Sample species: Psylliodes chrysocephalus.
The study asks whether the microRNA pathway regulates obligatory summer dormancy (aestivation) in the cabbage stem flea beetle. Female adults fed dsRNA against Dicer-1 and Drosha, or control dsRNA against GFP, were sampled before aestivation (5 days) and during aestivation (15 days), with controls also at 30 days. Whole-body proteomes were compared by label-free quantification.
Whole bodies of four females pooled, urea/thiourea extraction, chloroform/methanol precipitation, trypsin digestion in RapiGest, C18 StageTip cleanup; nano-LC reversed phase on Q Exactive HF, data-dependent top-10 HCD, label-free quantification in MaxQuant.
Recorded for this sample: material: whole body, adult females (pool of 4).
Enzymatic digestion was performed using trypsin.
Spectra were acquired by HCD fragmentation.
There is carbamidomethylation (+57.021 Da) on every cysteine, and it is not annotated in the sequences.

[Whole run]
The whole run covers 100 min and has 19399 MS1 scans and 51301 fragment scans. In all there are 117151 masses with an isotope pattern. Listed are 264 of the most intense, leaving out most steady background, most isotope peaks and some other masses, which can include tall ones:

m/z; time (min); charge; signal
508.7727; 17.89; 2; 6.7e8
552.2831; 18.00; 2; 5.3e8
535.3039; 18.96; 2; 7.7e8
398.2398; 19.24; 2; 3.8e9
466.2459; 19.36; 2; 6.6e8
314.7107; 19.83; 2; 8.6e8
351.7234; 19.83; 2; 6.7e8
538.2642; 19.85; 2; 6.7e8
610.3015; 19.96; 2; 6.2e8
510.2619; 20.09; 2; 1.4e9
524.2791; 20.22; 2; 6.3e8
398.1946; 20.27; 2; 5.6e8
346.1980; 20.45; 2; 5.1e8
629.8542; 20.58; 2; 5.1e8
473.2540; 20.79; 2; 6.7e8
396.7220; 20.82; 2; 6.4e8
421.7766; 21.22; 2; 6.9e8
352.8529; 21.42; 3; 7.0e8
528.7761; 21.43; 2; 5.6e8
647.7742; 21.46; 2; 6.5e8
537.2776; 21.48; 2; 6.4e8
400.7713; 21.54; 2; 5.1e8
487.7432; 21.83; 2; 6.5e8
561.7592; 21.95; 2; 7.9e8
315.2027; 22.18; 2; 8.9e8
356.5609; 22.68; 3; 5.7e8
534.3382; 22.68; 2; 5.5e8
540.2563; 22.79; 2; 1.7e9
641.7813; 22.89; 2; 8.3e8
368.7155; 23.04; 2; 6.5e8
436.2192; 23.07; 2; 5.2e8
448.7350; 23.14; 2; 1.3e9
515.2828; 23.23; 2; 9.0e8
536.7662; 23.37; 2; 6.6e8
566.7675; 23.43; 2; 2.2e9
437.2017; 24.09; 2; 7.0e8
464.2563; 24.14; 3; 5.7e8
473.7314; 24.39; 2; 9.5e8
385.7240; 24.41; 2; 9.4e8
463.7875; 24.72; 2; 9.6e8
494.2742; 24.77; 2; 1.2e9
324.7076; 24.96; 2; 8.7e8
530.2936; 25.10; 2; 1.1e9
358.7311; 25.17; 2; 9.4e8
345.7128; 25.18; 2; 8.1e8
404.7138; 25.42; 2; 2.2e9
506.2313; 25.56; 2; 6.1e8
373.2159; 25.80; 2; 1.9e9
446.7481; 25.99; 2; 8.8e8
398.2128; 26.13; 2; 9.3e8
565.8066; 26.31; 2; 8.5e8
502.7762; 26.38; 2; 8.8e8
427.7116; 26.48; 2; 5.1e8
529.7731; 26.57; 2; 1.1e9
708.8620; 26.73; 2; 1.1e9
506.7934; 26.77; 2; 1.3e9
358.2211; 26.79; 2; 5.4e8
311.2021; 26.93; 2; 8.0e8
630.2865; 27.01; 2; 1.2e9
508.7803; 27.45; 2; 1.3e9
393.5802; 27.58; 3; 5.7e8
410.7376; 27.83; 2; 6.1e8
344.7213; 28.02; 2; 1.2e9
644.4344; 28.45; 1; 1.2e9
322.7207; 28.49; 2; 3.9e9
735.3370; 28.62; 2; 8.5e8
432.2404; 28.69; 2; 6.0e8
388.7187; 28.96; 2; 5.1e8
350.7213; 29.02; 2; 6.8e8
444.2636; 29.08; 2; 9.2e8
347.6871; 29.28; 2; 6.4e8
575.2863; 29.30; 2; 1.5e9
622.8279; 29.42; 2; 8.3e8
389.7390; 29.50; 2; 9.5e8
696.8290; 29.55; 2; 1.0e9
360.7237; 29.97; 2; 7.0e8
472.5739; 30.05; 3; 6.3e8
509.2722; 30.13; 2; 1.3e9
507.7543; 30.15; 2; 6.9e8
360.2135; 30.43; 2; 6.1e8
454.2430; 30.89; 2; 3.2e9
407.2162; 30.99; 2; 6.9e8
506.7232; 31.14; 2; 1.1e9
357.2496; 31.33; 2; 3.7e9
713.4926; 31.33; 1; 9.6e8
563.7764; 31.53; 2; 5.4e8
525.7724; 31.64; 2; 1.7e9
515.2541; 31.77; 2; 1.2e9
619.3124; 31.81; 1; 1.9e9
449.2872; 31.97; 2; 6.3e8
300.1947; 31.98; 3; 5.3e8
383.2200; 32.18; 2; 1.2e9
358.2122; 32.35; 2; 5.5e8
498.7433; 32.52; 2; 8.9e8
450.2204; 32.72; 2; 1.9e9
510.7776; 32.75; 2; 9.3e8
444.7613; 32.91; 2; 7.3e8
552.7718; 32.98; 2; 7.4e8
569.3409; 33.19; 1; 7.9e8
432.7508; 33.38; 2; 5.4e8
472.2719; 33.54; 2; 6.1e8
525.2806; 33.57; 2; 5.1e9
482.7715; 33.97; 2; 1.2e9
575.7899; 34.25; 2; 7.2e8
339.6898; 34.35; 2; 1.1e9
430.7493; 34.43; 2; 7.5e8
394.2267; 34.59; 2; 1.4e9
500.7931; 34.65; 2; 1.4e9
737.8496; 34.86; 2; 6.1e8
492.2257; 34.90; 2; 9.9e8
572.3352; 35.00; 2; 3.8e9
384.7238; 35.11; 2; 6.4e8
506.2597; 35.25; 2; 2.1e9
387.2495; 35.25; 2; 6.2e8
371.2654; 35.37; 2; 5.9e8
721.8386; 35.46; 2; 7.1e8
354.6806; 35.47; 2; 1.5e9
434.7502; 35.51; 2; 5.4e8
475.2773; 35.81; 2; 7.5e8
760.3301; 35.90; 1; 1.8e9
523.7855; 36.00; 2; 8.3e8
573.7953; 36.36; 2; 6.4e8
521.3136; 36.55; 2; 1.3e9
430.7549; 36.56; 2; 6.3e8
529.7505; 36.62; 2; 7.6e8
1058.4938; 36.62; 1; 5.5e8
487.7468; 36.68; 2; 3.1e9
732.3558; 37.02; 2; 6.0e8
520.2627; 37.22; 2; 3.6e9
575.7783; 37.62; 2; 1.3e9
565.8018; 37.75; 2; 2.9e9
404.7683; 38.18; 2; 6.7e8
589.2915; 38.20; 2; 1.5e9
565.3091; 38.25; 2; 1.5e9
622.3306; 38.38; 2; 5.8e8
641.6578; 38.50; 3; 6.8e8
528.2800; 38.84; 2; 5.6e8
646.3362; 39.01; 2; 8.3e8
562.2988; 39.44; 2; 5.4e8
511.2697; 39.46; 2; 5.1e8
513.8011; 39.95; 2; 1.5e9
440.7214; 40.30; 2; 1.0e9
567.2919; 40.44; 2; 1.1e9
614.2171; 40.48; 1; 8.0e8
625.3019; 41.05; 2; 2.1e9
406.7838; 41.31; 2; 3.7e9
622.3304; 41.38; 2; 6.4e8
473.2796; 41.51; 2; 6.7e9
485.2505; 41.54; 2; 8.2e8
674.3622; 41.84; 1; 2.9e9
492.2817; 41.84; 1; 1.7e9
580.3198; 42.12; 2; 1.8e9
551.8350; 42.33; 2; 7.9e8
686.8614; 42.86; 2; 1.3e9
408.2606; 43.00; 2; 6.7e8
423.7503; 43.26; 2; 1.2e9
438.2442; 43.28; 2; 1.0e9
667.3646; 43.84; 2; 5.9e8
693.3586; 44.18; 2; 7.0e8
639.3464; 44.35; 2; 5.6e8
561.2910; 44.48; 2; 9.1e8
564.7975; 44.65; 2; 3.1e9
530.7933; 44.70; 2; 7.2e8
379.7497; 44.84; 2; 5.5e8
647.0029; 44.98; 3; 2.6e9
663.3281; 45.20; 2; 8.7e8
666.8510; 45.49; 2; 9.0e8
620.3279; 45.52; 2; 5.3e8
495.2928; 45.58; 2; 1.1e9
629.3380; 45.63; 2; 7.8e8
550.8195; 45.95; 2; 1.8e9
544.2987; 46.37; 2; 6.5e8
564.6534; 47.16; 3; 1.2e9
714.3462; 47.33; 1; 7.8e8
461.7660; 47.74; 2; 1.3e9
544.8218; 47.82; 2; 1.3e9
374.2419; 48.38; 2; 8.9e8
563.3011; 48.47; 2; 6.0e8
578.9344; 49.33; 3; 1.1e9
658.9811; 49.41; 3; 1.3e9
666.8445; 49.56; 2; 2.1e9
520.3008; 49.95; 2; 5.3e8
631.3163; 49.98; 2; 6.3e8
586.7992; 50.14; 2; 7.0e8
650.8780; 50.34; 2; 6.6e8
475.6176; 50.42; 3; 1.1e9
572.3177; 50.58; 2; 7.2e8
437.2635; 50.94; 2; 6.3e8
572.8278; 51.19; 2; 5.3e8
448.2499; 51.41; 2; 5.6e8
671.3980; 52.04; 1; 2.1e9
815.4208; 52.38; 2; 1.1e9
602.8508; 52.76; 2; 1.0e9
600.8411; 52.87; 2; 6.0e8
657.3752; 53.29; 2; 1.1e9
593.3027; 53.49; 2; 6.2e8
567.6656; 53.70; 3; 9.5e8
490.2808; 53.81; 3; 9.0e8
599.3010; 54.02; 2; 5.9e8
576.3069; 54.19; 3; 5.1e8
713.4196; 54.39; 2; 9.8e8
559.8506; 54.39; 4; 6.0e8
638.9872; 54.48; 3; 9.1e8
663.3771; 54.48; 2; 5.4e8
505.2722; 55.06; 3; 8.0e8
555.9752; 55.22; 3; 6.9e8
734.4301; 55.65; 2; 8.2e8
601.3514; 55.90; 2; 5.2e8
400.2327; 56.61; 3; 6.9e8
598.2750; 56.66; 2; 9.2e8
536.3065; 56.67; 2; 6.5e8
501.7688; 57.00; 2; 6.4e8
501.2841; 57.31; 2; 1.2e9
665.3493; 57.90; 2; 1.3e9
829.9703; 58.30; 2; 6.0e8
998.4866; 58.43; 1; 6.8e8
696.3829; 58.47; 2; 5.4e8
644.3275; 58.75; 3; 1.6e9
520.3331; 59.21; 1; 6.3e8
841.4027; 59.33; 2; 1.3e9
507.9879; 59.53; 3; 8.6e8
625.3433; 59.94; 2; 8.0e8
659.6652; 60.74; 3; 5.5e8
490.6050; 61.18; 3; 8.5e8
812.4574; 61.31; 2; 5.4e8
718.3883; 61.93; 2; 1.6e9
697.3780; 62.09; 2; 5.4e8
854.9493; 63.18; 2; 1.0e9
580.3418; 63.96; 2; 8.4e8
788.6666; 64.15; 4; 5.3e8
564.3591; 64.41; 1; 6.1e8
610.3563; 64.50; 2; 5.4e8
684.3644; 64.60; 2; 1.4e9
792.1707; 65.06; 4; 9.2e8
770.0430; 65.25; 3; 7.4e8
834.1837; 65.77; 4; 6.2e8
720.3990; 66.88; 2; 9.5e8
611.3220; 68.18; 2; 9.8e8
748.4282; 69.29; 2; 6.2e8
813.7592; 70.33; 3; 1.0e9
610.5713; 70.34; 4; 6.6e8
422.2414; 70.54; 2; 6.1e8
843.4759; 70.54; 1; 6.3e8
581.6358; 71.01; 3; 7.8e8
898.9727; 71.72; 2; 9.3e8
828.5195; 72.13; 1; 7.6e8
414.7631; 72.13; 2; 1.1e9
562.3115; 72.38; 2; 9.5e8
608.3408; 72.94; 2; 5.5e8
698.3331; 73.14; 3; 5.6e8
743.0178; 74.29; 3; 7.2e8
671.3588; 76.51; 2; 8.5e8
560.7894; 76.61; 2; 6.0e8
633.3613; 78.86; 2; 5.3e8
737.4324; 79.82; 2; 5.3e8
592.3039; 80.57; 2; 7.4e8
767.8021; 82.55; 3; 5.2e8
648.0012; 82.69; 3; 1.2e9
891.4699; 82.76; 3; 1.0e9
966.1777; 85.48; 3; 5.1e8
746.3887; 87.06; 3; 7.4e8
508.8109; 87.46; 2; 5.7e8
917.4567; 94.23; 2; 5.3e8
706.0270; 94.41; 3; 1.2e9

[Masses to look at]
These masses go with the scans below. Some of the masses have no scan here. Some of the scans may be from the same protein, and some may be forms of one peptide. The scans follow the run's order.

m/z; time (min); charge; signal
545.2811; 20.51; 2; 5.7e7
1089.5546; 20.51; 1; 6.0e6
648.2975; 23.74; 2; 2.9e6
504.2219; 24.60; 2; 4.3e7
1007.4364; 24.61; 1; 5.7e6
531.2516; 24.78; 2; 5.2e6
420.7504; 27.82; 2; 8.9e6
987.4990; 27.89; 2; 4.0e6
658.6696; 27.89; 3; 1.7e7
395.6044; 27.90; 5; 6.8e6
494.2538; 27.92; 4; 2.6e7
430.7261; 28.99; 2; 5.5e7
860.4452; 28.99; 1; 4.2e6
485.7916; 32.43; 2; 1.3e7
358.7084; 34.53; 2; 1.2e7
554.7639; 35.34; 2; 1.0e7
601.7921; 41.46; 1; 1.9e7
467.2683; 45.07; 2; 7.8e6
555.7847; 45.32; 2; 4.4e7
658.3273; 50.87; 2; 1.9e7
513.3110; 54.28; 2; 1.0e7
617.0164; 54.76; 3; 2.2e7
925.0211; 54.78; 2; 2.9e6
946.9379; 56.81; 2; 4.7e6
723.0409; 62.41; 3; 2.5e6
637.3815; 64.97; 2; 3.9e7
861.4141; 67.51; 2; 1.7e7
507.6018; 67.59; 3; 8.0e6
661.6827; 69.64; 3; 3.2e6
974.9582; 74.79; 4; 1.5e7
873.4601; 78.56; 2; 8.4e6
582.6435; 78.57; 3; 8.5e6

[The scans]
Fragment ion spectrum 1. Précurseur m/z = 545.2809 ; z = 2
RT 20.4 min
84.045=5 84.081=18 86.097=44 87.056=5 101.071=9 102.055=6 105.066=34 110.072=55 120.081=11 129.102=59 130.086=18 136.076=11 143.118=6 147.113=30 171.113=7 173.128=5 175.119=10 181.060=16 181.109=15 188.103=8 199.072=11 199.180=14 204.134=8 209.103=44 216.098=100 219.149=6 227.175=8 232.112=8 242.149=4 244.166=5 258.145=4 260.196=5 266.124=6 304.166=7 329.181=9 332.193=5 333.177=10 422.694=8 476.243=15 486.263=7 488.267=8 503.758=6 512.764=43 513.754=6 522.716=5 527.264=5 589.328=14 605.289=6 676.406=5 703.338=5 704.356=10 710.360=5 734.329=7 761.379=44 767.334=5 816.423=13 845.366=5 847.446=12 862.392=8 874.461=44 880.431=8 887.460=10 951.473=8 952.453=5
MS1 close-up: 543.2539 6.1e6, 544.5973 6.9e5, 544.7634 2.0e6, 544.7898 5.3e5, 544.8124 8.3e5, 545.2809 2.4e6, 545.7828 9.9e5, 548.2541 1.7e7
Identified fragments:
* 147.113 = y1
* 204.134 = y2
* 332.193 = y4
* 476.243 = y6
* 589.328 = y7
* 704.356 = y8
* 761.379 = y9
* 874.461 = y10
* 216.098 = b2
* 329.181 = b3
* 129.102 = y1-H2O
* 130.086 = y1-NH3
* 258.145 = y3-NH3
* 199.072 = b2-NH3
* 188.103 = a2
* 84.045 = immonium Q-NH3
* 84.081 = immonium K-NH3
* 86.097 = immonium L/I
* 101.071 = immonium Q
Possible identities:
1) SQLGDLGSGAGK - 99%

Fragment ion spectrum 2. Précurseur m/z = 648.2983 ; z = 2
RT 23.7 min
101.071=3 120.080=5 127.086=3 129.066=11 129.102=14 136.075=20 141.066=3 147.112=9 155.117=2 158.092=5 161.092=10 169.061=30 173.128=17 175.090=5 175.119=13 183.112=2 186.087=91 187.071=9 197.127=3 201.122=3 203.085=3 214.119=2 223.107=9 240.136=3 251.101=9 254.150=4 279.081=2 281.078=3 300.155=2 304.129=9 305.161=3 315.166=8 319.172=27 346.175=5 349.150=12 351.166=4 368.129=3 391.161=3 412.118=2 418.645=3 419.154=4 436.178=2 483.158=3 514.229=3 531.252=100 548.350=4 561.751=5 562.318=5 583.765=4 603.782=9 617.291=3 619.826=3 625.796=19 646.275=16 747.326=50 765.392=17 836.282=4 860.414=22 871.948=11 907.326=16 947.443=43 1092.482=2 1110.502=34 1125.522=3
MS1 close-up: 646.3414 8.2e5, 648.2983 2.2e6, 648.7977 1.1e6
Identified fragments:
* 175.119 = y1
* 319.172 = y3
* 531.252 = y5
* 646.275 = y6
* 747.326 = y7
* 860.414 = y8
* 947.443 = y9
* 1110.502 = y10
* 186.087 = b2
* 349.150 = b3
* 436.178 = b4
* 514.229 = y5-NH3
* 169.061 = b2-NH3
* 419.154 = b4-NH3
* 158.092 = a2
* 173.128 = internal-SL-CO
* 183.112 = internal-SL-H2O
* 201.122 = internal-SL
* 223.107 = internal-YS-CO
* 251.101 = internal-YS
* 101.071 = immonium Q
* 136.075 = immonium Y
Possible identities:
1) GQYSLTDPDGSR - 99%

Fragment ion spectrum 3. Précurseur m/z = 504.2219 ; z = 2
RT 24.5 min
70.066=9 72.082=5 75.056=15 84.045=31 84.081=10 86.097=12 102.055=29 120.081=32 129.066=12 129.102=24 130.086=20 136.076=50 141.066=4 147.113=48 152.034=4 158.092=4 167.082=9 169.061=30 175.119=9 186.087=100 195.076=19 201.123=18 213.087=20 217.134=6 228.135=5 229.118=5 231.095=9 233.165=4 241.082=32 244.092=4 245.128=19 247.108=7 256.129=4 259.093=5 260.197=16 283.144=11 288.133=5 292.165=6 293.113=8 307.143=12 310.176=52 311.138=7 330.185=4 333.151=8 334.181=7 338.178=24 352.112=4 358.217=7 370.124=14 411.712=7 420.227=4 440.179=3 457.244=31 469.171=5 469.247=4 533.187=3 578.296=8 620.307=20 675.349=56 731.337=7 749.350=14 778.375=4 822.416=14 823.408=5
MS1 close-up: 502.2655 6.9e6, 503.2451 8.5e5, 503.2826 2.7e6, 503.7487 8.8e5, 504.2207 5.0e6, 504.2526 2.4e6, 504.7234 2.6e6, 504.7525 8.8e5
Identified fragments:
* 147.113 = y1
* 310.176 = y2
* 457.244 = y3
* 620.307 = y4
* 749.350 = y5
* 259.093 = b2
* 129.102 = y1-H2O
* 130.086 = y1-NH3
* 292.165 = y2-H2O
* 731.337 = y5-H2O
* 241.082 = b2-H2O
* 370.124 = b3-H2O
* 533.187 = b4-H2O
* 102.055 = a1
* 231.095 = a2
* 440.179 = internal-EYF
* 84.045 = immonium E-H2O
* 84.081 = immonium K-NH3
* 120.081 = immonium F
* 136.076 = immonium Y
Possible identities:
1) EEEYFYK - 99%
Likely co-fragmented peptide: GQFPGTLCK, charge 2, m/z 504.25; its peaks: b2 186.087, y2 307.143, y3 420.227, y5 578.296, y6 675.349, y7 822.416

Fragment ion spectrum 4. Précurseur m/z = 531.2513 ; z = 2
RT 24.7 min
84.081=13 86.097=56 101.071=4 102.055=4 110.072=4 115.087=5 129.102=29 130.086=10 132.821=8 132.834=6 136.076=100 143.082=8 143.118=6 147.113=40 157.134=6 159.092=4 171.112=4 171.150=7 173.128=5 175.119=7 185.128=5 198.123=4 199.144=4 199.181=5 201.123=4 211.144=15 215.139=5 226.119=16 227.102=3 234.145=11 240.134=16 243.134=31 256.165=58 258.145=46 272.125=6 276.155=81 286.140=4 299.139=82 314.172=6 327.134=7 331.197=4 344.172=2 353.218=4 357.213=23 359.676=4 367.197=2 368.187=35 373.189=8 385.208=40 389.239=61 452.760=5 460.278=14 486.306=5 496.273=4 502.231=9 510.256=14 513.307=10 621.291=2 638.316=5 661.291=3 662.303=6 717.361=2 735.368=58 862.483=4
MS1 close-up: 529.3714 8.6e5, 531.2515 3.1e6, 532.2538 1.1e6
Identified fragments:
* 147.113 = y1
* 234.145 = y2
* 510.256 = y4
* 638.316 = y5
* 735.368 = y6
* 368.187 = y6(2+)
* 327.134 = b2
* 129.102 = y1-H2O
* 130.086 = y1-NH3
* 621.291 = y5-NH3
* 717.361 = y6-H2O
* 359.676 = y6-NH3(2+)
* 299.139 = a2
* 373.189 = internal-PQF
* 502.231 = internal-PQFE
* 84.081 = immonium K-NH3
* 101.071 = immonium Q
* 102.055 = immonium E
* 136.076 = immonium Y
Possible identities:
1) YYPQFESK - 99%

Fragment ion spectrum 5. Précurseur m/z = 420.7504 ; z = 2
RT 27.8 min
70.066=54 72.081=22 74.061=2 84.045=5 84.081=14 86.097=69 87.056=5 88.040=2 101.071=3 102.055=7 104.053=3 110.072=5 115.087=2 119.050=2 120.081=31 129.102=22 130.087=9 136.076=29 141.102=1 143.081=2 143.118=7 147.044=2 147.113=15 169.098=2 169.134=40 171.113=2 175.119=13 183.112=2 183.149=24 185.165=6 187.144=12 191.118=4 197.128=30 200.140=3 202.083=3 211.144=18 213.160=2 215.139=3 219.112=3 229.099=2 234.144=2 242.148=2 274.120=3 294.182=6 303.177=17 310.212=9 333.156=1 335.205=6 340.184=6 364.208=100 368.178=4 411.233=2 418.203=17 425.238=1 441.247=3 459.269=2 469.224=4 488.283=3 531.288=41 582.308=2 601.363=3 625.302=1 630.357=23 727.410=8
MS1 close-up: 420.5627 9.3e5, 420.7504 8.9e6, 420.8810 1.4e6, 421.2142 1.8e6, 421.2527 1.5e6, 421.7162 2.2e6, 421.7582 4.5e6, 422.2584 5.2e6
Identified fragments:
* 175.119 = y1
* 303.177 = y3
* 418.203 = y4
* 531.288 = y5
* 630.357 = y6
* 727.410 = y7
* 364.208 = y7(2+)
* 211.144 = b2
* 310.212 = b3
* 183.149 = a2
* 169.134 = internal-PV-CO
* 185.165 = internal-VI-CO
* 197.128 = internal-PV
* 213.160 = internal-VI
* 425.238 = internal-PVID
* 70.066 = immonium P
* 72.081 = immonium V
* 86.097 = immonium L/I
* 88.040 = immonium D
Possible identities:
1) LPVIDGAR - 99%

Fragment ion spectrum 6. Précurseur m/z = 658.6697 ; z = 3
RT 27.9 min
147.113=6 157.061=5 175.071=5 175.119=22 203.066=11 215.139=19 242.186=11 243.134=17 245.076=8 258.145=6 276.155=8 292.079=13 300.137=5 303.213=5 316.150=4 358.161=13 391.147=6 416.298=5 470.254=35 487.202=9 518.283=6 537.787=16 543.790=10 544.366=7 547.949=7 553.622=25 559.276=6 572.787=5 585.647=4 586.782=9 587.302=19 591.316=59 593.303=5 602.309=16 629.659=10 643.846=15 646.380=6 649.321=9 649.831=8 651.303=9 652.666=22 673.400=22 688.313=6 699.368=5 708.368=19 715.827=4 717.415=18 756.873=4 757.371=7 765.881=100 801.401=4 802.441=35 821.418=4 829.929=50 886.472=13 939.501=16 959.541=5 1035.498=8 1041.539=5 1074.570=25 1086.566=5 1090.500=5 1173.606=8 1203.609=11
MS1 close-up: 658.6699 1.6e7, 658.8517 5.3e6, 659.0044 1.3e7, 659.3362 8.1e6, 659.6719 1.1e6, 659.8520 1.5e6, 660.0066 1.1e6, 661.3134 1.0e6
Identified fragments:
* 175.119 = y1
* 303.213 = y2
* 416.298 = y3
* 673.400 = y5
* 802.441 = y6
* 939.501 = y7
* 470.254 = y7(2+)
* 1086.566 = y8
* 543.790 = y8(2+)
* 1173.606 = y9
* 587.302 = y9(2+)
* 643.846 = y10(2+)
* 708.368 = y11(2+)
* 765.881 = y12(2+)
* 829.929 = y13(2+)
* 553.622 = y13(3+)
* 886.472 = y14(2+)
* 591.316 = y14(3+)
* 629.659 = y15(3+)
* 203.066 = b2
* 316.150 = b3
* 559.276 = b5
* 688.313 = b6
* 801.401 = b7
* 1035.498 = b9
* 586.782 = b10(2+)
* 651.303 = b11(2+)
* 715.827 = b12(2+)
* 699.368 = y11-H2O(2+)
* 756.873 = y12-H2O(2+)
* 757.371 = y12-NH3(2+)
* 821.418 = y13-NH3(2+)
* 175.071 = a2
* 652.666 = prec-H2O(3+)
* 215.139 = internal-EI-CO
* 242.186 = internal-LK
* 243.134 = internal-EI
* 245.076 = internal-DE
* 358.161 = internal-DEI
Possible identities:
1) SDLKDEISFHEEQIKR - 99%

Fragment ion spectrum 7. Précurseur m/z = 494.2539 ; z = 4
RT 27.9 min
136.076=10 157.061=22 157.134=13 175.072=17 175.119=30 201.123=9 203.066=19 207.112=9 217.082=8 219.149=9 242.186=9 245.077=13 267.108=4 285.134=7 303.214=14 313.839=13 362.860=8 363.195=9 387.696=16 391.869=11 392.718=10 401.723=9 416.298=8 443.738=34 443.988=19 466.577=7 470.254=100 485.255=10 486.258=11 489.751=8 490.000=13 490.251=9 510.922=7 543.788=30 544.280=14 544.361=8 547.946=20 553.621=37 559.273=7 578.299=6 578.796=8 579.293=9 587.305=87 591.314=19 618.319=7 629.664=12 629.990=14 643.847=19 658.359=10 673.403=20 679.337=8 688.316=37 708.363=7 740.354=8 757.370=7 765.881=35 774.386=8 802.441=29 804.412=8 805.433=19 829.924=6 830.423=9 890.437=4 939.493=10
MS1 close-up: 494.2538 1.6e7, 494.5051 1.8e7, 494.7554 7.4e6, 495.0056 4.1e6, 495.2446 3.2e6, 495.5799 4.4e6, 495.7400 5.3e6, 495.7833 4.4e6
Same neutral mass as scan 6, in a different charge state and at about the same time. The peaks in common include scan 6's y9(2+), y10(2+), y11(2+), y12(2+), y13(2+), y13(3+), y14(3+) and y15(3+).
Identified fragments:
* 175.119 = y1
* 303.214 = y2
* 416.298 = y3
* 544.361 = y4
* 673.403 = y5
* 802.441 = y6
* 401.723 = y6(2+)
* 939.493 = y7
* 470.254 = y7(2+)
* 313.839 = y7(3+)
* 543.788 = y8(2+)
* 362.860 = y8(3+)
* 587.305 = y9(2+)
* 391.869 = y9(3+)
* 643.847 = y10(2+)
* 708.363 = y11(2+)
* 765.881 = y12(2+)
* 510.922 = y12(3+)
* 829.924 = y13(2+)
* 553.621 = y13(3+)
* 591.314 = y14(3+)
* 443.738 = y14(4+)
* 629.664 = y15(3+)
* 203.066 = b2
* 559.273 = b5
* 688.316 = b6
* 392.718 = y6-H2O(2+)
* 578.299 = y9-H2O(2+)
* 578.796 = y9-NH3(2+)
* 757.370 = y12-NH3(2+)
* 175.072 = a2
* 489.751 = prec-H2O(4+)
* 490.000 = prec-NH3(4+)
* 201.123 = internal-IS
* 217.082 = internal-DE-CO
* 242.186 = internal-LK
* 245.077 = internal-DE
* 267.108 = internal-HE
* 285.134 = internal-FH
* 486.258 = internal-LKDE
* 363.195 = y8(3+) iso1
* 443.988 = y14(4+) iso1
* 490.251 = prec-NH3(4+) iso1
* 579.293 = y9-NH3(2+) iso1
* 830.423 = y13(2+) iso1
Possible identities:
1) SDLKDEISFHEEQIKR - 99%

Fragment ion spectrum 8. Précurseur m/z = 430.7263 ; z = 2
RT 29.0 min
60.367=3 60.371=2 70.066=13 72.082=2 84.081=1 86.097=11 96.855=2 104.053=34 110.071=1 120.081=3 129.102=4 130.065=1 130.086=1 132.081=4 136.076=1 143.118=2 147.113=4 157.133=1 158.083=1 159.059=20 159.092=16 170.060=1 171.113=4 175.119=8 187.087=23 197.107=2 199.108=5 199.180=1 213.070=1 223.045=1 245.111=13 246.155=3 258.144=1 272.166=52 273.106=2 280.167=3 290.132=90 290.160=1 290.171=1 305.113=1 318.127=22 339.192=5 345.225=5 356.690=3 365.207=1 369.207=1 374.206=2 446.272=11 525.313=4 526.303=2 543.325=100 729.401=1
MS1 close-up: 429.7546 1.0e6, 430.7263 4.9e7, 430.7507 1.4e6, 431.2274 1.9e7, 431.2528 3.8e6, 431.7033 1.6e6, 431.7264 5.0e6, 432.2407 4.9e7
Identified fragments:
* 175.119 = y1
* 246.155 = y2
* 345.225 = y3
* 446.272 = y4
* 543.325 = y5
* 272.166 = y5(2+)
* 729.401 = y6
* 365.207 = y6(2+)
* 318.127 = b2
* 525.313 = y5-H2O
* 526.303 = y5-NH3
* 356.690 = y6-NH3(2+)
* 290.132 = a2
* 143.118 = internal-VA-CO
* 171.113 = internal-VA
* 199.108 = internal-PT
* 70.066 = immonium P
* 72.082 = immonium V
* 104.053 = immonium M
* 159.092 = immonium W
Possible identities:
1) MWPTVAR - 99%

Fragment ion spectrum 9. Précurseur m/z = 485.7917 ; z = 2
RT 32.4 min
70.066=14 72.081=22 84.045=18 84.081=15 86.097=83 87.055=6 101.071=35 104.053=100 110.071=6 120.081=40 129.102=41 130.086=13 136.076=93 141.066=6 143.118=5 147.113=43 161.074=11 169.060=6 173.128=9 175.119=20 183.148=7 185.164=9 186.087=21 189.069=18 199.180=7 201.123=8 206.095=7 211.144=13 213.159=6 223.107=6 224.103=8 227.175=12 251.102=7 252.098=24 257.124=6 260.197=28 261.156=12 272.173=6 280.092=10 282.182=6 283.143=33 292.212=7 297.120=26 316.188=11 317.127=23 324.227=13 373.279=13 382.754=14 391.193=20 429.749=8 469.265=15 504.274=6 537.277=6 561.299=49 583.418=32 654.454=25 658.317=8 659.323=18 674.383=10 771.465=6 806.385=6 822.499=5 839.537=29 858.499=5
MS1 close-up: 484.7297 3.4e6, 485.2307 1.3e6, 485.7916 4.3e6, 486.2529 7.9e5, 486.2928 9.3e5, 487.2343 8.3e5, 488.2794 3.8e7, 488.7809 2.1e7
Identified fragments:
* 147.113 = y1
* 260.197 = y2
* 373.279 = y3
* 583.418 = y5
* 292.212 = y5(2+)
* 654.454 = y6
* 839.537 = y8
* 189.069 = b2
* 317.127 = b3
* 129.102 = y1-H2O
* 130.086 = y1-NH3
* 822.499 = y8-NH3
* 161.074 = a2
* 257.124 = internal-GQA
* 282.182 = internal-API
* 324.227 = internal-PII
* 70.066 = immonium P
* 84.045 = immonium Q-NH3
* 84.081 = immonium K-NH3
* 86.097 = immonium L/I
* 101.071 = immonium Q
* 104.053 = immonium M
Possible identities:
1) MGQAPIILK - 99%

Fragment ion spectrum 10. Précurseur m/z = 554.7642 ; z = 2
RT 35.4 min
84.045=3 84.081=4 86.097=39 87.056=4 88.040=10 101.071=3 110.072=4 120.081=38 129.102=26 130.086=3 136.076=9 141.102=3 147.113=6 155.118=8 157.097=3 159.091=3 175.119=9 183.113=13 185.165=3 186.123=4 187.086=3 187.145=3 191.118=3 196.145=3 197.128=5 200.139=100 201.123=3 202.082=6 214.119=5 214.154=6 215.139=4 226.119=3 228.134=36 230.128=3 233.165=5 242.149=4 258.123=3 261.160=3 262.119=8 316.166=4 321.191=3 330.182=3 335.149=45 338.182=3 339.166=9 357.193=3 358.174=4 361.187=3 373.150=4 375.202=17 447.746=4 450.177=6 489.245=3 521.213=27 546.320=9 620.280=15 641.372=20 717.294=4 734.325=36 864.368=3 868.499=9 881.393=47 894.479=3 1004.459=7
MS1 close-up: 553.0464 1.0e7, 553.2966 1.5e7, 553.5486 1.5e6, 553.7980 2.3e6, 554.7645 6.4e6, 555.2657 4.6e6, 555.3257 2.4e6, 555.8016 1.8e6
Identified fragments:
* 175.119 = y1
* 335.149 = y2
* 450.177 = y3
* 521.213 = y4
* 620.280 = y5
* 734.325 = y6
* 881.393 = y7
* 228.134 = b2
* 375.202 = b3
* 489.245 = b4
* 717.294 = y6-NH3
* 864.368 = y7-NH3
* 357.193 = b3-H2O
* 358.174 = b3-NH3
* 87.056 = a1
* 200.139 = a2
* 186.123 = internal-NV-CO
* 214.119 = internal-NV
* 233.165 = internal-LF-CO
* 261.160 = internal-LF
* 262.119 = internal-FN
* 361.187 = internal-FNV
* 86.097 = immonium L/I
* 88.040 = immonium D
* 120.081 = immonium F
Possible identities:
1) NLFNVADCR - 99%

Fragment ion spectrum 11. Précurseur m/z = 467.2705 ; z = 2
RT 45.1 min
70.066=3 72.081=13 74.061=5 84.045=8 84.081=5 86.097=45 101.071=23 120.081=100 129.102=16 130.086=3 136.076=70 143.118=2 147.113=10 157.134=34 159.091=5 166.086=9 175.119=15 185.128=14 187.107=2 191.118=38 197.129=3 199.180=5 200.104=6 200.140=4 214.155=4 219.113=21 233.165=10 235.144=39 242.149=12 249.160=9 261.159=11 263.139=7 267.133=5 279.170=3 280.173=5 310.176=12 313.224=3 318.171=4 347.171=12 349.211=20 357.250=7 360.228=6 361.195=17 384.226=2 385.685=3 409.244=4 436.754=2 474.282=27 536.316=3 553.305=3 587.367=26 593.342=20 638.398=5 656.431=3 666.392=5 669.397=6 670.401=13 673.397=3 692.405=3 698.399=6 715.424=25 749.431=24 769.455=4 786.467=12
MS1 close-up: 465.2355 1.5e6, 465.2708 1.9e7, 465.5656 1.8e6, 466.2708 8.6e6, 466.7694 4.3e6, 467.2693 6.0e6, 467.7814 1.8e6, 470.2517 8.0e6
Identified fragments:
* 175.119 = y1
* 361.195 = y2
* 474.282 = y3
* 587.367 = y4
* 715.424 = y5
* 786.467 = y6
* 219.113 = b2
* 347.171 = b3
* 698.399 = y5-NH3
* 191.118 = a2
* 200.104 = internal-AQ
* 214.155 = internal-QI-CO
* 242.149 = internal-QI
* 84.045 = immonium Q-NH3
* 86.097 = immonium L/I
* 101.071 = immonium Q
* 120.081 = immonium F
* 159.091 = immonium W
Possible identities:
1) FAQILWR - 99%

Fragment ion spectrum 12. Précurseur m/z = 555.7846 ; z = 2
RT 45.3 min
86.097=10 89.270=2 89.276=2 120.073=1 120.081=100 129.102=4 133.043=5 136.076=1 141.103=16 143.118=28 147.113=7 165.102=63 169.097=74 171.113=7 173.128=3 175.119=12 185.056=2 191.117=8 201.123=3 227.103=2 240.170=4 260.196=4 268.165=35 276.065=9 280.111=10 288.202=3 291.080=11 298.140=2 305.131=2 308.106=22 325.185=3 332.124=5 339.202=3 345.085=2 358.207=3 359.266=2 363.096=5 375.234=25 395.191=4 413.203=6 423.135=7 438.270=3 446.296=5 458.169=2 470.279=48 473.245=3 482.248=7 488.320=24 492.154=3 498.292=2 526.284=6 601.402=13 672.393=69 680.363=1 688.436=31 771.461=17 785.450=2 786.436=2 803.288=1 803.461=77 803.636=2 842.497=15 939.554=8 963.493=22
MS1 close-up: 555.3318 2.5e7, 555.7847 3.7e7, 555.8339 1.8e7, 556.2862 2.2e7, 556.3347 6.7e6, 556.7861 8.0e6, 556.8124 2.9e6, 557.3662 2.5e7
Identified fragments:
* 175.119 = y1
* 288.202 = y2
* 375.234 = y3
* 488.320 = y4
* 601.402 = y5
* 688.436 = y6
* 803.461 = y7
* 963.493 = y8
* 482.248 = y8(2+)
* 308.106 = b2
* 423.135 = b3
* 358.207 = y3-NH3
* 785.450 = y7-H2O
* 786.436 = y7-NH3
* 473.245 = y8-H2O(2+)
* 492.154 = b4-H2O
* 280.111 = a2
* 173.128 = internal-SL-CO
* 201.123 = internal-SL
* 276.065 = internal-CD
* 345.085 = internal-CDS-H2O
* 363.096 = internal-CDS
* 86.097 = immonium L/I
* 120.081 = immonium F
* 133.043 = immonium C(cam)
Possible identities:
1) FCDSLISIR - 99%
Likely co-fragmented peptide: GLPAVPESVLK, charge 2, m/z 555.33; its peaks: y1 147.113, b2 171.113, y2 260.196, b3 268.165, b4 339.202, y3 359.266, b5 438.270, y4 446.296, y6 672.393, y7 771.461, y8 842.497, y9 939.554

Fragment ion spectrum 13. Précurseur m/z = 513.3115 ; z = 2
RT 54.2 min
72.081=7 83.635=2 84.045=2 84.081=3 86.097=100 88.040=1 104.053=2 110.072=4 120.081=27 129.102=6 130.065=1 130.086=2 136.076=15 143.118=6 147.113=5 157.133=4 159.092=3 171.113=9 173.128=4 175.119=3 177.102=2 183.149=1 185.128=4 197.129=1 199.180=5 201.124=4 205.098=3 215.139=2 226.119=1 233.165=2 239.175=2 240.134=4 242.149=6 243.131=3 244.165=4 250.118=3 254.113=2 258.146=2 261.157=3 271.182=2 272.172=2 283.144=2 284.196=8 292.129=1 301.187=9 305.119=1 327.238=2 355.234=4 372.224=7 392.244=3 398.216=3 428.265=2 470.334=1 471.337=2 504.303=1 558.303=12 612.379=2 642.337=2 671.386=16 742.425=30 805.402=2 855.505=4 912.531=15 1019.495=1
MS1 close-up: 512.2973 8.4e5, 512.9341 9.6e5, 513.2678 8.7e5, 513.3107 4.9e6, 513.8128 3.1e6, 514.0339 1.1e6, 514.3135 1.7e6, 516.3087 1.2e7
Identified fragments:
* 147.113 = y1
* 244.165 = y2
* 301.187 = y3
* 372.224 = y4
* 558.303 = y5
* 671.386 = y6
* 742.425 = y7
* 855.505 = y8
* 912.531 = y9
* 171.113 = b2
* 284.196 = b3
* 355.234 = b4
* 129.102 = y1-H2O
* 130.086 = y1-NH3
* 143.118 = a2
* 327.238 = a4
* 504.303 = prec-H2O(2+)
* 157.133 = internal-IA-CO
* 185.128 = internal-IA
* 226.119 = internal-AGP
* 242.149 = internal-GIA
* 84.081 = immonium K-NH3
* 86.097 = immonium L/I
* 159.092 = immonium W
Possible identities:
1) LGIALWAGPK - 99%

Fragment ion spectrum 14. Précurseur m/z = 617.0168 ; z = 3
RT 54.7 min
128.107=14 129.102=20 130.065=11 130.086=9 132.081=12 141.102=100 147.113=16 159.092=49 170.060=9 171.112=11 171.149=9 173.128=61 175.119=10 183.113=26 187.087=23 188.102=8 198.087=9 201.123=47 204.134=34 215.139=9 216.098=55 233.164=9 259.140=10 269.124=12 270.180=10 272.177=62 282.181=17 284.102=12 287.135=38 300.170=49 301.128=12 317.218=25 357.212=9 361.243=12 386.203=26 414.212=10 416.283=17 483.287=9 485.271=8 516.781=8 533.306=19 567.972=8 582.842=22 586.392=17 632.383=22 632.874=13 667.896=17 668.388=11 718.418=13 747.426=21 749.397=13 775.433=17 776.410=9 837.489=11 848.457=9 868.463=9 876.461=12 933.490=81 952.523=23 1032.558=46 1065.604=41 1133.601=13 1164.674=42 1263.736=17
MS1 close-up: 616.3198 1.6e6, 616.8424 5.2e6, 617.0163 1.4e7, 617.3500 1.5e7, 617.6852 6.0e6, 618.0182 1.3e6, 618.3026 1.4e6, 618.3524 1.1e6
Identified fragments:
* 147.113 = y1
* 204.134 = y2
* 317.218 = y3
* 416.283 = y4
* 586.392 = y6
* 837.489 = y8
* 952.523 = y9
* 1065.604 = y10
* 533.306 = y10(2+)
* 1164.674 = y11
* 582.842 = y11(2+)
* 1263.736 = y12
* 632.383 = y12(2+)
* 667.896 = y13(2+)
* 718.418 = y14(2+)
* 775.433 = y15(2+)
* 868.463 = y16(2+)
* 300.170 = b2
* 414.212 = b3
* 129.102 = y1-H2O
* 130.086 = y1-NH3
* 272.177 = a2
* 269.124 = internal-NTA-H2O
* 270.180 = internal-AVV
* 287.135 = internal-NTA
* 386.203 = internal-NTAV
* 159.092 = immonium W
Possible identities:
1) IWNTAVVIDNHGIVLGK - 99%

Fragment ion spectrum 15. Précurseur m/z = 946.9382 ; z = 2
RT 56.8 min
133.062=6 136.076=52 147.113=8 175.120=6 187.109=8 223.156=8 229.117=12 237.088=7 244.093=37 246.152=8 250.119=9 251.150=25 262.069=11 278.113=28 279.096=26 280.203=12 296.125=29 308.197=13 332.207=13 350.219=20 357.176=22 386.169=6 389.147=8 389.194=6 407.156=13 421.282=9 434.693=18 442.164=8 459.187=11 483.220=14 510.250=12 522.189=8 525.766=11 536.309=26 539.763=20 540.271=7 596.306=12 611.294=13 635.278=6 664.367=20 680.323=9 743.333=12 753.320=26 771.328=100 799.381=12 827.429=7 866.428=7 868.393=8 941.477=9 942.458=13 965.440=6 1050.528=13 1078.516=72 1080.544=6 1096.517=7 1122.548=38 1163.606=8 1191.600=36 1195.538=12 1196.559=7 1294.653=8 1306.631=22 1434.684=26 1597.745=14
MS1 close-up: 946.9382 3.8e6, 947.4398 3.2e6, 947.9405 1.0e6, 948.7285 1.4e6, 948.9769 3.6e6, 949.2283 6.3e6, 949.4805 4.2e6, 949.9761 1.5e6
Identified fragments:
* 296.125 = y2
* 459.187 = y3
* 1122.548 = y9
* 251.150 = b2
* 350.219 = b3
* 510.250 = b4
* 611.294 = b5
* 771.328 = b6
* 434.693 = b7(2+)
* 965.440 = b8
* 483.220 = b8(2+)
* 1078.516 = b9
* 539.763 = b9(2+)
* 1191.600 = b10
* 596.306 = b10(2+)
* 1306.631 = b11
* 1434.684 = b12
* 1597.745 = b13
* 799.381 = b13(2+)
* 278.113 = y2-H2O
* 279.096 = y2-NH3
* 442.164 = y3-NH3
* 332.207 = b3-H2O
* 753.320 = b6-H2O
* 223.156 = a2
* 743.333 = a6
* 1050.528 = a9
* 1163.606 = a10
* 229.117 = internal-LD
* 244.093 = internal-DQ
* 308.197 = internal-PPI
* 357.176 = internal-LDQ
* 407.156 = internal-DQY
* 421.282 = internal-PPIL
* 536.309 = internal-PPILD
* 664.367 = internal-PPILDQ
* 136.076 = immonium Y
Possible identities:
1) HLVCTCPPILDQYNY - 99%

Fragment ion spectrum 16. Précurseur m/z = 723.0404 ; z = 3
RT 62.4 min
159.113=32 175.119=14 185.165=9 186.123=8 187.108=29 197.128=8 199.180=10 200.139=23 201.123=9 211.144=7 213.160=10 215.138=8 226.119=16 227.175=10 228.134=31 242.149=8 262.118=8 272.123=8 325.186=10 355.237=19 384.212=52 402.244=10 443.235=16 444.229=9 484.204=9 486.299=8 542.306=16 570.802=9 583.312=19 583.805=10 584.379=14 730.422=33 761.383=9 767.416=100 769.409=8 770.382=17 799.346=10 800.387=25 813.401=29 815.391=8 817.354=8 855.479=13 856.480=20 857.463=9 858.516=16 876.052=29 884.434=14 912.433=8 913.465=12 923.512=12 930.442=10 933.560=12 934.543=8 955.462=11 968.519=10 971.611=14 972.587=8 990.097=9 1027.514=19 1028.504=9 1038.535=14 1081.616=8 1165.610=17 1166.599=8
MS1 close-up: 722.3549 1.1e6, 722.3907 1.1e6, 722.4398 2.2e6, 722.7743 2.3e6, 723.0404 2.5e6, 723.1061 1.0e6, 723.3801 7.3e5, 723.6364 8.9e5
Identified fragments:
* 175.119 = y1
* 443.235 = y4
* 542.306 = y5
* 767.416 = y7
* 384.212 = y7(2+)
* 923.512 = y9
* 1038.535 = y10
* 968.519 = y19(2+)
* 817.354 = b8
* 930.442 = b9
* 484.204 = b5-H2O
* 799.346 = b8-H2O
* 912.433 = b9-H2O
* 272.123 = internal-DGV
* 325.186 = internal-VPQ
Possible identities:
1) ETDGVESVIVVDGVPQVGPNR at M+1 - 90%

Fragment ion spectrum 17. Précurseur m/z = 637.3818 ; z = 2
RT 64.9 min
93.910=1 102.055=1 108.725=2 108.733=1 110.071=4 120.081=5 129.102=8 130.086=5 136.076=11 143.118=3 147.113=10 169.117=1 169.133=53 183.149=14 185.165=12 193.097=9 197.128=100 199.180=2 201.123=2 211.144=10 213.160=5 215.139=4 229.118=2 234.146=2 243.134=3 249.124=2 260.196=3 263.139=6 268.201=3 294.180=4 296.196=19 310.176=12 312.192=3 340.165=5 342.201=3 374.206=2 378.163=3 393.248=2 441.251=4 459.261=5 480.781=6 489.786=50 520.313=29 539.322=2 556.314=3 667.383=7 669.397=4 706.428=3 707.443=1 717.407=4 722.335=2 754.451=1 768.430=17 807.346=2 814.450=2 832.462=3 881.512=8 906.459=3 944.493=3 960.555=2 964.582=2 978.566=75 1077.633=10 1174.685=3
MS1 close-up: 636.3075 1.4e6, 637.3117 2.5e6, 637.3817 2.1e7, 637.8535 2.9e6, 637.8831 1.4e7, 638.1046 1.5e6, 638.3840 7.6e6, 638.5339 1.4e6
Identified fragments:
* 147.113 = y1
* 310.176 = y2
* 520.313 = y4
* 667.383 = y5
* 768.430 = y6
* 881.512 = y7
* 978.566 = y8
* 489.786 = y8(2+)
* 1077.633 = y9
* 539.322 = y9(2+)
* 1174.685 = y10
* 197.128 = b2
* 296.196 = b3
* 393.248 = b4
* 754.451 = b7
* 964.582 = b9
* 129.102 = y1-H2O
* 130.086 = y1-NH3
* 960.555 = y8-H2O
* 480.781 = y8-H2O(2+)
* 169.133 = a2
* 268.201 = a3
* 183.149 = internal-PL-CO
* 211.144 = internal-PL
* 215.139 = internal-LT
* 249.124 = internal-TF
* 294.180 = internal-PVP
* 312.192 = internal-PLT
* 374.206 = internal-PIY
* 459.261 = internal-PLTF
* 556.314 = internal-PLTFP
* 669.397 = internal-PLTFPI
* 120.081 = immonium F
* 136.076 = immonium Y
Possible identities:
1) VPVPLTFPIYK - 99%

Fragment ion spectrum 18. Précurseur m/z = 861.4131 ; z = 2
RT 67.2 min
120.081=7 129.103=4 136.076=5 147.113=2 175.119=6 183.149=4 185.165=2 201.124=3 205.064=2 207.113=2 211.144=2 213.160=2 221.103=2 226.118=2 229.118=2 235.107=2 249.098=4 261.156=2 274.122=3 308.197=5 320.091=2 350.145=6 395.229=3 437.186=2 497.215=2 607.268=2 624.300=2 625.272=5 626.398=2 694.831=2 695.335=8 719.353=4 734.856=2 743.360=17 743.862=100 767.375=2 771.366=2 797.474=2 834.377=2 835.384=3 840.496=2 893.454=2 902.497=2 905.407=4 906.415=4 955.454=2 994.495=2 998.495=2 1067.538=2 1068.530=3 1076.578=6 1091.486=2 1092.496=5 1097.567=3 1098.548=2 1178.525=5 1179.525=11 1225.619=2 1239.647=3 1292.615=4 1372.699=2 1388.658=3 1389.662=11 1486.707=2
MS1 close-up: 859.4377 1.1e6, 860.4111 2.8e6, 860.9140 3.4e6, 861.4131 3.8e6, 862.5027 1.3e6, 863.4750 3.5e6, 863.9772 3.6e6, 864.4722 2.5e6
Identified fragments:
* 147.113 = y1
* 261.156 = y2
* 624.300 = y5
* 771.366 = y6
* 998.495 = y8
* 1097.567 = y9
* 1225.619 = y10
* 1372.699 = y11
* 249.098 = b2
* 350.145 = b3
* 497.215 = b4
* 625.272 = b5
* 1098.548 = b9
* 129.103 = y1-H2O
* 607.268 = b5-H2O
* 221.103 = a2
* 120.081 = immonium F
Possible identities:
1) (pyro)-QHTFQVNLFTDFNK - 90%

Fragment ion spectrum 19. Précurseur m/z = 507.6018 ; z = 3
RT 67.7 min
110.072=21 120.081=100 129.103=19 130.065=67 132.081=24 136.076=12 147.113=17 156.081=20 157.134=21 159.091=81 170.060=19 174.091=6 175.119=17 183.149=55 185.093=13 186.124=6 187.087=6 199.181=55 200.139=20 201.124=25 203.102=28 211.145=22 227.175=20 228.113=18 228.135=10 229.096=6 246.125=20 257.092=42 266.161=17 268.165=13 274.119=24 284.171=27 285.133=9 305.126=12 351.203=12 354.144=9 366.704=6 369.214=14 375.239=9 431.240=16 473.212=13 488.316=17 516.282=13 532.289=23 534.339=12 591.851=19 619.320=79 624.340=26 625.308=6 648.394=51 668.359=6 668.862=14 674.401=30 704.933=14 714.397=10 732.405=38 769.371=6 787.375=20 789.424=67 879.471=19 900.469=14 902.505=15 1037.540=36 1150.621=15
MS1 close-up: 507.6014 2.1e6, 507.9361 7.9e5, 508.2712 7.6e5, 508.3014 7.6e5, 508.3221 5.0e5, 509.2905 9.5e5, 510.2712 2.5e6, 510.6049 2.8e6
Identified fragments:
* 147.113 = y1
* 284.171 = y2
* 431.240 = y3
* 532.289 = y4
* 619.320 = y5
* 732.405 = y6
* 366.704 = y6(2+)
* 879.471 = y7
* 1037.540 = y9
* 1150.621 = y10
* 624.340 = y11(2+)
* 274.119 = b2
* 129.103 = y1-H2O
* 266.161 = y2-H2O
* 714.397 = y6-H2O
* 246.125 = a2
* 268.165 = internal-PLG
* 369.214 = internal-PLGT
* 473.212 = internal-STFH
* 516.282 = internal-PLGTF
* 110.072 = immonium H
* 120.081 = immonium F
* 159.091 = immonium W
Possible identities:
1) WSPLGTFLSTFHK - 99%
Likely co-fragmented peptide: ILDWVTIR, charge 2, m/z 508.30; its peaks: y1 175.119, b2 227.175, y4 488.316, y5 674.401, y6 789.424, y7 902.505

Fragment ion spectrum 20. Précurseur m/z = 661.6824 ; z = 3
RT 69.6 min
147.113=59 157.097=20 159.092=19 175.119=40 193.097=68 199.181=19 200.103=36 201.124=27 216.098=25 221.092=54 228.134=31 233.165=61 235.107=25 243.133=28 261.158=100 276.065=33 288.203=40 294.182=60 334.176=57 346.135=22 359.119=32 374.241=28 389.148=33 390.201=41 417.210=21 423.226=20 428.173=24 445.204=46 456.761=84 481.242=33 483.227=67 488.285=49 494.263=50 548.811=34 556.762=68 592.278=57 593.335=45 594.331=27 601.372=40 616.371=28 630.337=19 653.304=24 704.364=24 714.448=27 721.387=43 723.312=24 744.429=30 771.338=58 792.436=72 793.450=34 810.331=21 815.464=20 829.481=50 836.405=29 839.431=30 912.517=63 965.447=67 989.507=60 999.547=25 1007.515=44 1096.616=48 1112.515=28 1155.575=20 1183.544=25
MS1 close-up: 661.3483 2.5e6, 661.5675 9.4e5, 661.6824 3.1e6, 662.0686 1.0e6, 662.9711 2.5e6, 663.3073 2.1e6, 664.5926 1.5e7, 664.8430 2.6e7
Identified fragments:
* 147.113 = y1
* 616.371 = y6
* 744.429 = y7
* 815.464 = y8
* 912.517 = y9
* 456.761 = y9(2+)
* 999.547 = y10
* 1096.616 = y11
* 548.811 = y11(2+)
* 630.337 = y12(2+)
* 221.092 = b2
* 334.176 = b3
* 481.242 = b4
* 594.331 = b5
* 193.097 = a2
* 390.201 = internal-FIE
Possible identities:
1) GYIFIEYPSPAQAVEAVK at M+1 - 99%

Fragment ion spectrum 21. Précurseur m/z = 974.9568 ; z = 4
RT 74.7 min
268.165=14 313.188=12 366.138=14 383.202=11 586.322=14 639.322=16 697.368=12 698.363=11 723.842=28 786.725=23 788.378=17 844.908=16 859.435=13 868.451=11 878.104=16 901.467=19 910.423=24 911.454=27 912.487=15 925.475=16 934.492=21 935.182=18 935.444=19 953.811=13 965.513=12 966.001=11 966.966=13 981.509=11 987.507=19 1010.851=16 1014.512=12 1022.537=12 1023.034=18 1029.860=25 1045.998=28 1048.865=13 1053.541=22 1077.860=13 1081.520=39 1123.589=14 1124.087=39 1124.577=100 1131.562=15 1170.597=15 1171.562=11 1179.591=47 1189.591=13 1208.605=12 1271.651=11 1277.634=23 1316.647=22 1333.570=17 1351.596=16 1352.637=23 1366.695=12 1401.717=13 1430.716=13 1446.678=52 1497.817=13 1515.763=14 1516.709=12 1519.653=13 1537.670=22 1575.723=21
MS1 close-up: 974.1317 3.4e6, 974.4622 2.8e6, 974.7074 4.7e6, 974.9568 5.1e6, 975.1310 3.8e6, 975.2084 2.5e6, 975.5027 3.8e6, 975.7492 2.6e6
Identified fragments:
* 1446.678 = y12
* 723.842 = y12(2+)
* 1575.723 = y13
* 844.908 = y14(2+)
* 910.423 = y15(2+)
* 966.966 = y16(2+)
* 1045.998 = y18(2+)
* 1081.520 = y19(2+)
* 1179.591 = y21(2+)
* 786.725 = y21(3+)
* 1351.596 = b12
* 1537.670 = b13
* 1333.570 = b12-H2O
* 1519.653 = b13-H2O
* 268.165 = internal-PVA
Possible identities:
1) LMDYGFHAPTMSWPVAGTLMIEPTESEDKQELDR at M+2 - 90%

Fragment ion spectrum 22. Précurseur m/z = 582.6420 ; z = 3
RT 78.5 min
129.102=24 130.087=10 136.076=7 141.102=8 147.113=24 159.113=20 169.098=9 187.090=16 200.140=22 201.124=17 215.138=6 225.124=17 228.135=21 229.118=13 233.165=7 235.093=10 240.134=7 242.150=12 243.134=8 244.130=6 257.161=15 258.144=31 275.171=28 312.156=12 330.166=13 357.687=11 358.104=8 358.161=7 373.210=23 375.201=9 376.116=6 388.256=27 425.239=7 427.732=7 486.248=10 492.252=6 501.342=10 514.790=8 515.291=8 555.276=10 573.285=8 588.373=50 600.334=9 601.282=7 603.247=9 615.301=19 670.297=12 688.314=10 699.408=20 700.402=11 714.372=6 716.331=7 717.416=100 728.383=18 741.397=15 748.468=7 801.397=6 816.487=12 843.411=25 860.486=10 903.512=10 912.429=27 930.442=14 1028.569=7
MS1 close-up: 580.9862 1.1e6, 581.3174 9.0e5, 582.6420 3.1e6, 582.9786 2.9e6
Identified fragments:
* 147.113 = y1
* 275.171 = y2
* 388.256 = y3
* 501.342 = y4
* 588.373 = y5
* 717.416 = y6
* 816.487 = y7
* 903.512 = y8
* 243.134 = b2
* 358.161 = b3
* 615.301 = b5
* 728.383 = b6
* 843.411 = b7
* 930.442 = b8
* 129.102 = y1-H2O
* 130.087 = y1-NH3
* 257.161 = y2-H2O
* 258.144 = y2-NH3
* 699.408 = y6-H2O
* 225.124 = b2-H2O
* 912.429 = b8-H2O
* 215.138 = a2
* 330.166 = a3
* 201.124 = internal-SL
* 229.118 = internal-LD
* 242.150 = internal-LQ
* 244.130 = internal-DK
Possible identities:
1) (ac)-SLDKELDSVESLLQK - 99%

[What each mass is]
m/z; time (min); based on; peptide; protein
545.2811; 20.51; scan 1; SQLGDLGSGAGK; ATP synthase F1 subunit epsilon (A0A9P0CNU1)
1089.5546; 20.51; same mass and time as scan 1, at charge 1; SQLGDLGSGAGK; ATP synthase F1 subunit epsilon (A0A9P0CNU1)
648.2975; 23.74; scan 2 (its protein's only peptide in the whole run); GQYSLTDPDGSR; Uncharacterized protein (A0A9P0D669) (rests on one peptide)
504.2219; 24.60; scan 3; EEEYFYK; ATP synthase F1 subunit epsilon (A0A9P0CNU1)
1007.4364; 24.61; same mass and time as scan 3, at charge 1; EEEYFYK; ATP synthase F1 subunit epsilon (A0A9P0CNU1)
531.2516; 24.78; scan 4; YYPQFESK; Eukaryotic translation initiation factor 3 subunit B (A0A9P0CS34)
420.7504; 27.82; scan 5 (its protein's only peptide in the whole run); LPVIDGAR; COP9 signalosome complex subunit 6 (A0A9P0CQU5) (rests on one peptide)
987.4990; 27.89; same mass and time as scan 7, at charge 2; SDLKDEISFHEEQIKR; ATP synthase F1 subunit epsilon (A0A9P0CNU1)
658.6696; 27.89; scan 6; SDLKDEISFHEEQIKR; ATP synthase F1 subunit epsilon (A0A9P0CNU1)
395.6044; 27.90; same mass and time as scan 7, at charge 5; SDLKDEISFHEEQIKR; ATP synthase F1 subunit epsilon (A0A9P0CNU1)
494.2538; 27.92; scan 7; SDLKDEISFHEEQIKR; ATP synthase F1 subunit epsilon (A0A9P0CNU1)
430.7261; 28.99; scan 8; MWPTVAR; Glycine cleavage system P protein (A0A9P0GHQ2)
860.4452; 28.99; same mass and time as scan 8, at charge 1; MWPTVAR; Glycine cleavage system P protein (A0A9P0GHQ2)
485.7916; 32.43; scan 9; MGQAPIILK; Eukaryotic translation initiation factor 3 subunit B (A0A9P0CS34)
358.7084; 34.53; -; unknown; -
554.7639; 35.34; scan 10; NLFNVADCR; Eukaryotic translation initiation factor 3 subunit B (A0A9P0CS34)
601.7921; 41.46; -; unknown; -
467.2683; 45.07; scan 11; FAQILWR; Eukaryotic translation initiation factor 3 subunit B (A0A9P0CS34)
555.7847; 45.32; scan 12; FCDSLISIR; Glycine cleavage system P protein (A0A9P0GHQ2)
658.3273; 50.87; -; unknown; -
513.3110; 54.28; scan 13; LGIALWAGPK; Eukaryotic translation initiation factor 3 subunit B (A0A9P0CS34)
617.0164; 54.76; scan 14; IWNTAVVIDNHGIVLGK; CN hydrolase domain-containing protein (A0A9P0G8M2)
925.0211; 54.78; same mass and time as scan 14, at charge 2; IWNTAVVIDNHGIVLGK; CN hydrolase domain-containing protein (A0A9P0G8M2)
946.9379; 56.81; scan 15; HLVCTCPPILDQYNY; Glycine cleavage system P protein (A0A9P0GHQ2)
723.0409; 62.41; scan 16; ETDGVESVIVVDGVPQVGPNR at M+1; Eukaryotic translation initiation factor 3 subunit B (A0A9P0CS34)
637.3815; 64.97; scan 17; VPVPLTFPIYK; CN hydrolase domain-containing protein (A0A9P0G8M2)
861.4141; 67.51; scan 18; (pyro)-QHTFQVNLFTDFNK; Eukaryotic translation initiation factor 3 subunit B (A0A9P0CS34)
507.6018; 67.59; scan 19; WSPLGTFLSTFHK; Eukaryotic translation initiation factor 3 subunit B (A0A9P0CS34)
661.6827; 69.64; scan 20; GYIFIEYPSPAQAVEAVK at M+1; Eukaryotic translation initiation factor 3 subunit B (A0A9P0CS34)
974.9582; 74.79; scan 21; LMDYGFHAPTMSWPVAGTLMIEPTESEDKQELDR at M+2; Glycine cleavage system P protein (A0A9P0GHQ2)
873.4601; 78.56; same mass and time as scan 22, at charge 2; (ac)-SLDKELDSVESLLQK; CN hydrolase domain-containing protein (A0A9P0G8M2)
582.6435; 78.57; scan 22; (ac)-SLDKELDSVESLLQK; CN hydrolase domain-containing protein (A0A9P0G8M2)

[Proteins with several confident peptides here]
- Scans 1, 3, 6 and 7: 3 peptides of ATP synthase F1 subunit epsilon (PSYICH_LOCUS4529, A0A9P0CNU1). These scans cover residues 19-30, 53-59 and 70-85 of its 104 residues.
- Scans 4, 9, 10, 11, 13, 16, 18, 19 and 20: 9 peptides of Eukaryotic translation initiation factor 3 subunit B (PSYICH_LOCUS8785, A0A9P0CS34). These scans cover residues 58-78, 111-128, 138-151, 222-244, 391-399, 487-495, 591-597 and 619-626 of its 703 residues.
- Scans 8, 12, 15 and 21: 4 peptides of Glycine cleavage system P protein (PSYICH_LOCUS14010, A0A9P0GHQ2). These scans cover residues 858-900, 955-961 and 970-984 of its 984 residues.
- Scans 14, 17 and 22: 3 peptides of CN hydrolase domain-containing protein (PSYICH_LOCUS4719, A0A9P0G8M2). These scans cover residues 2-16, 81-91 and 177-193 of its 392 residues.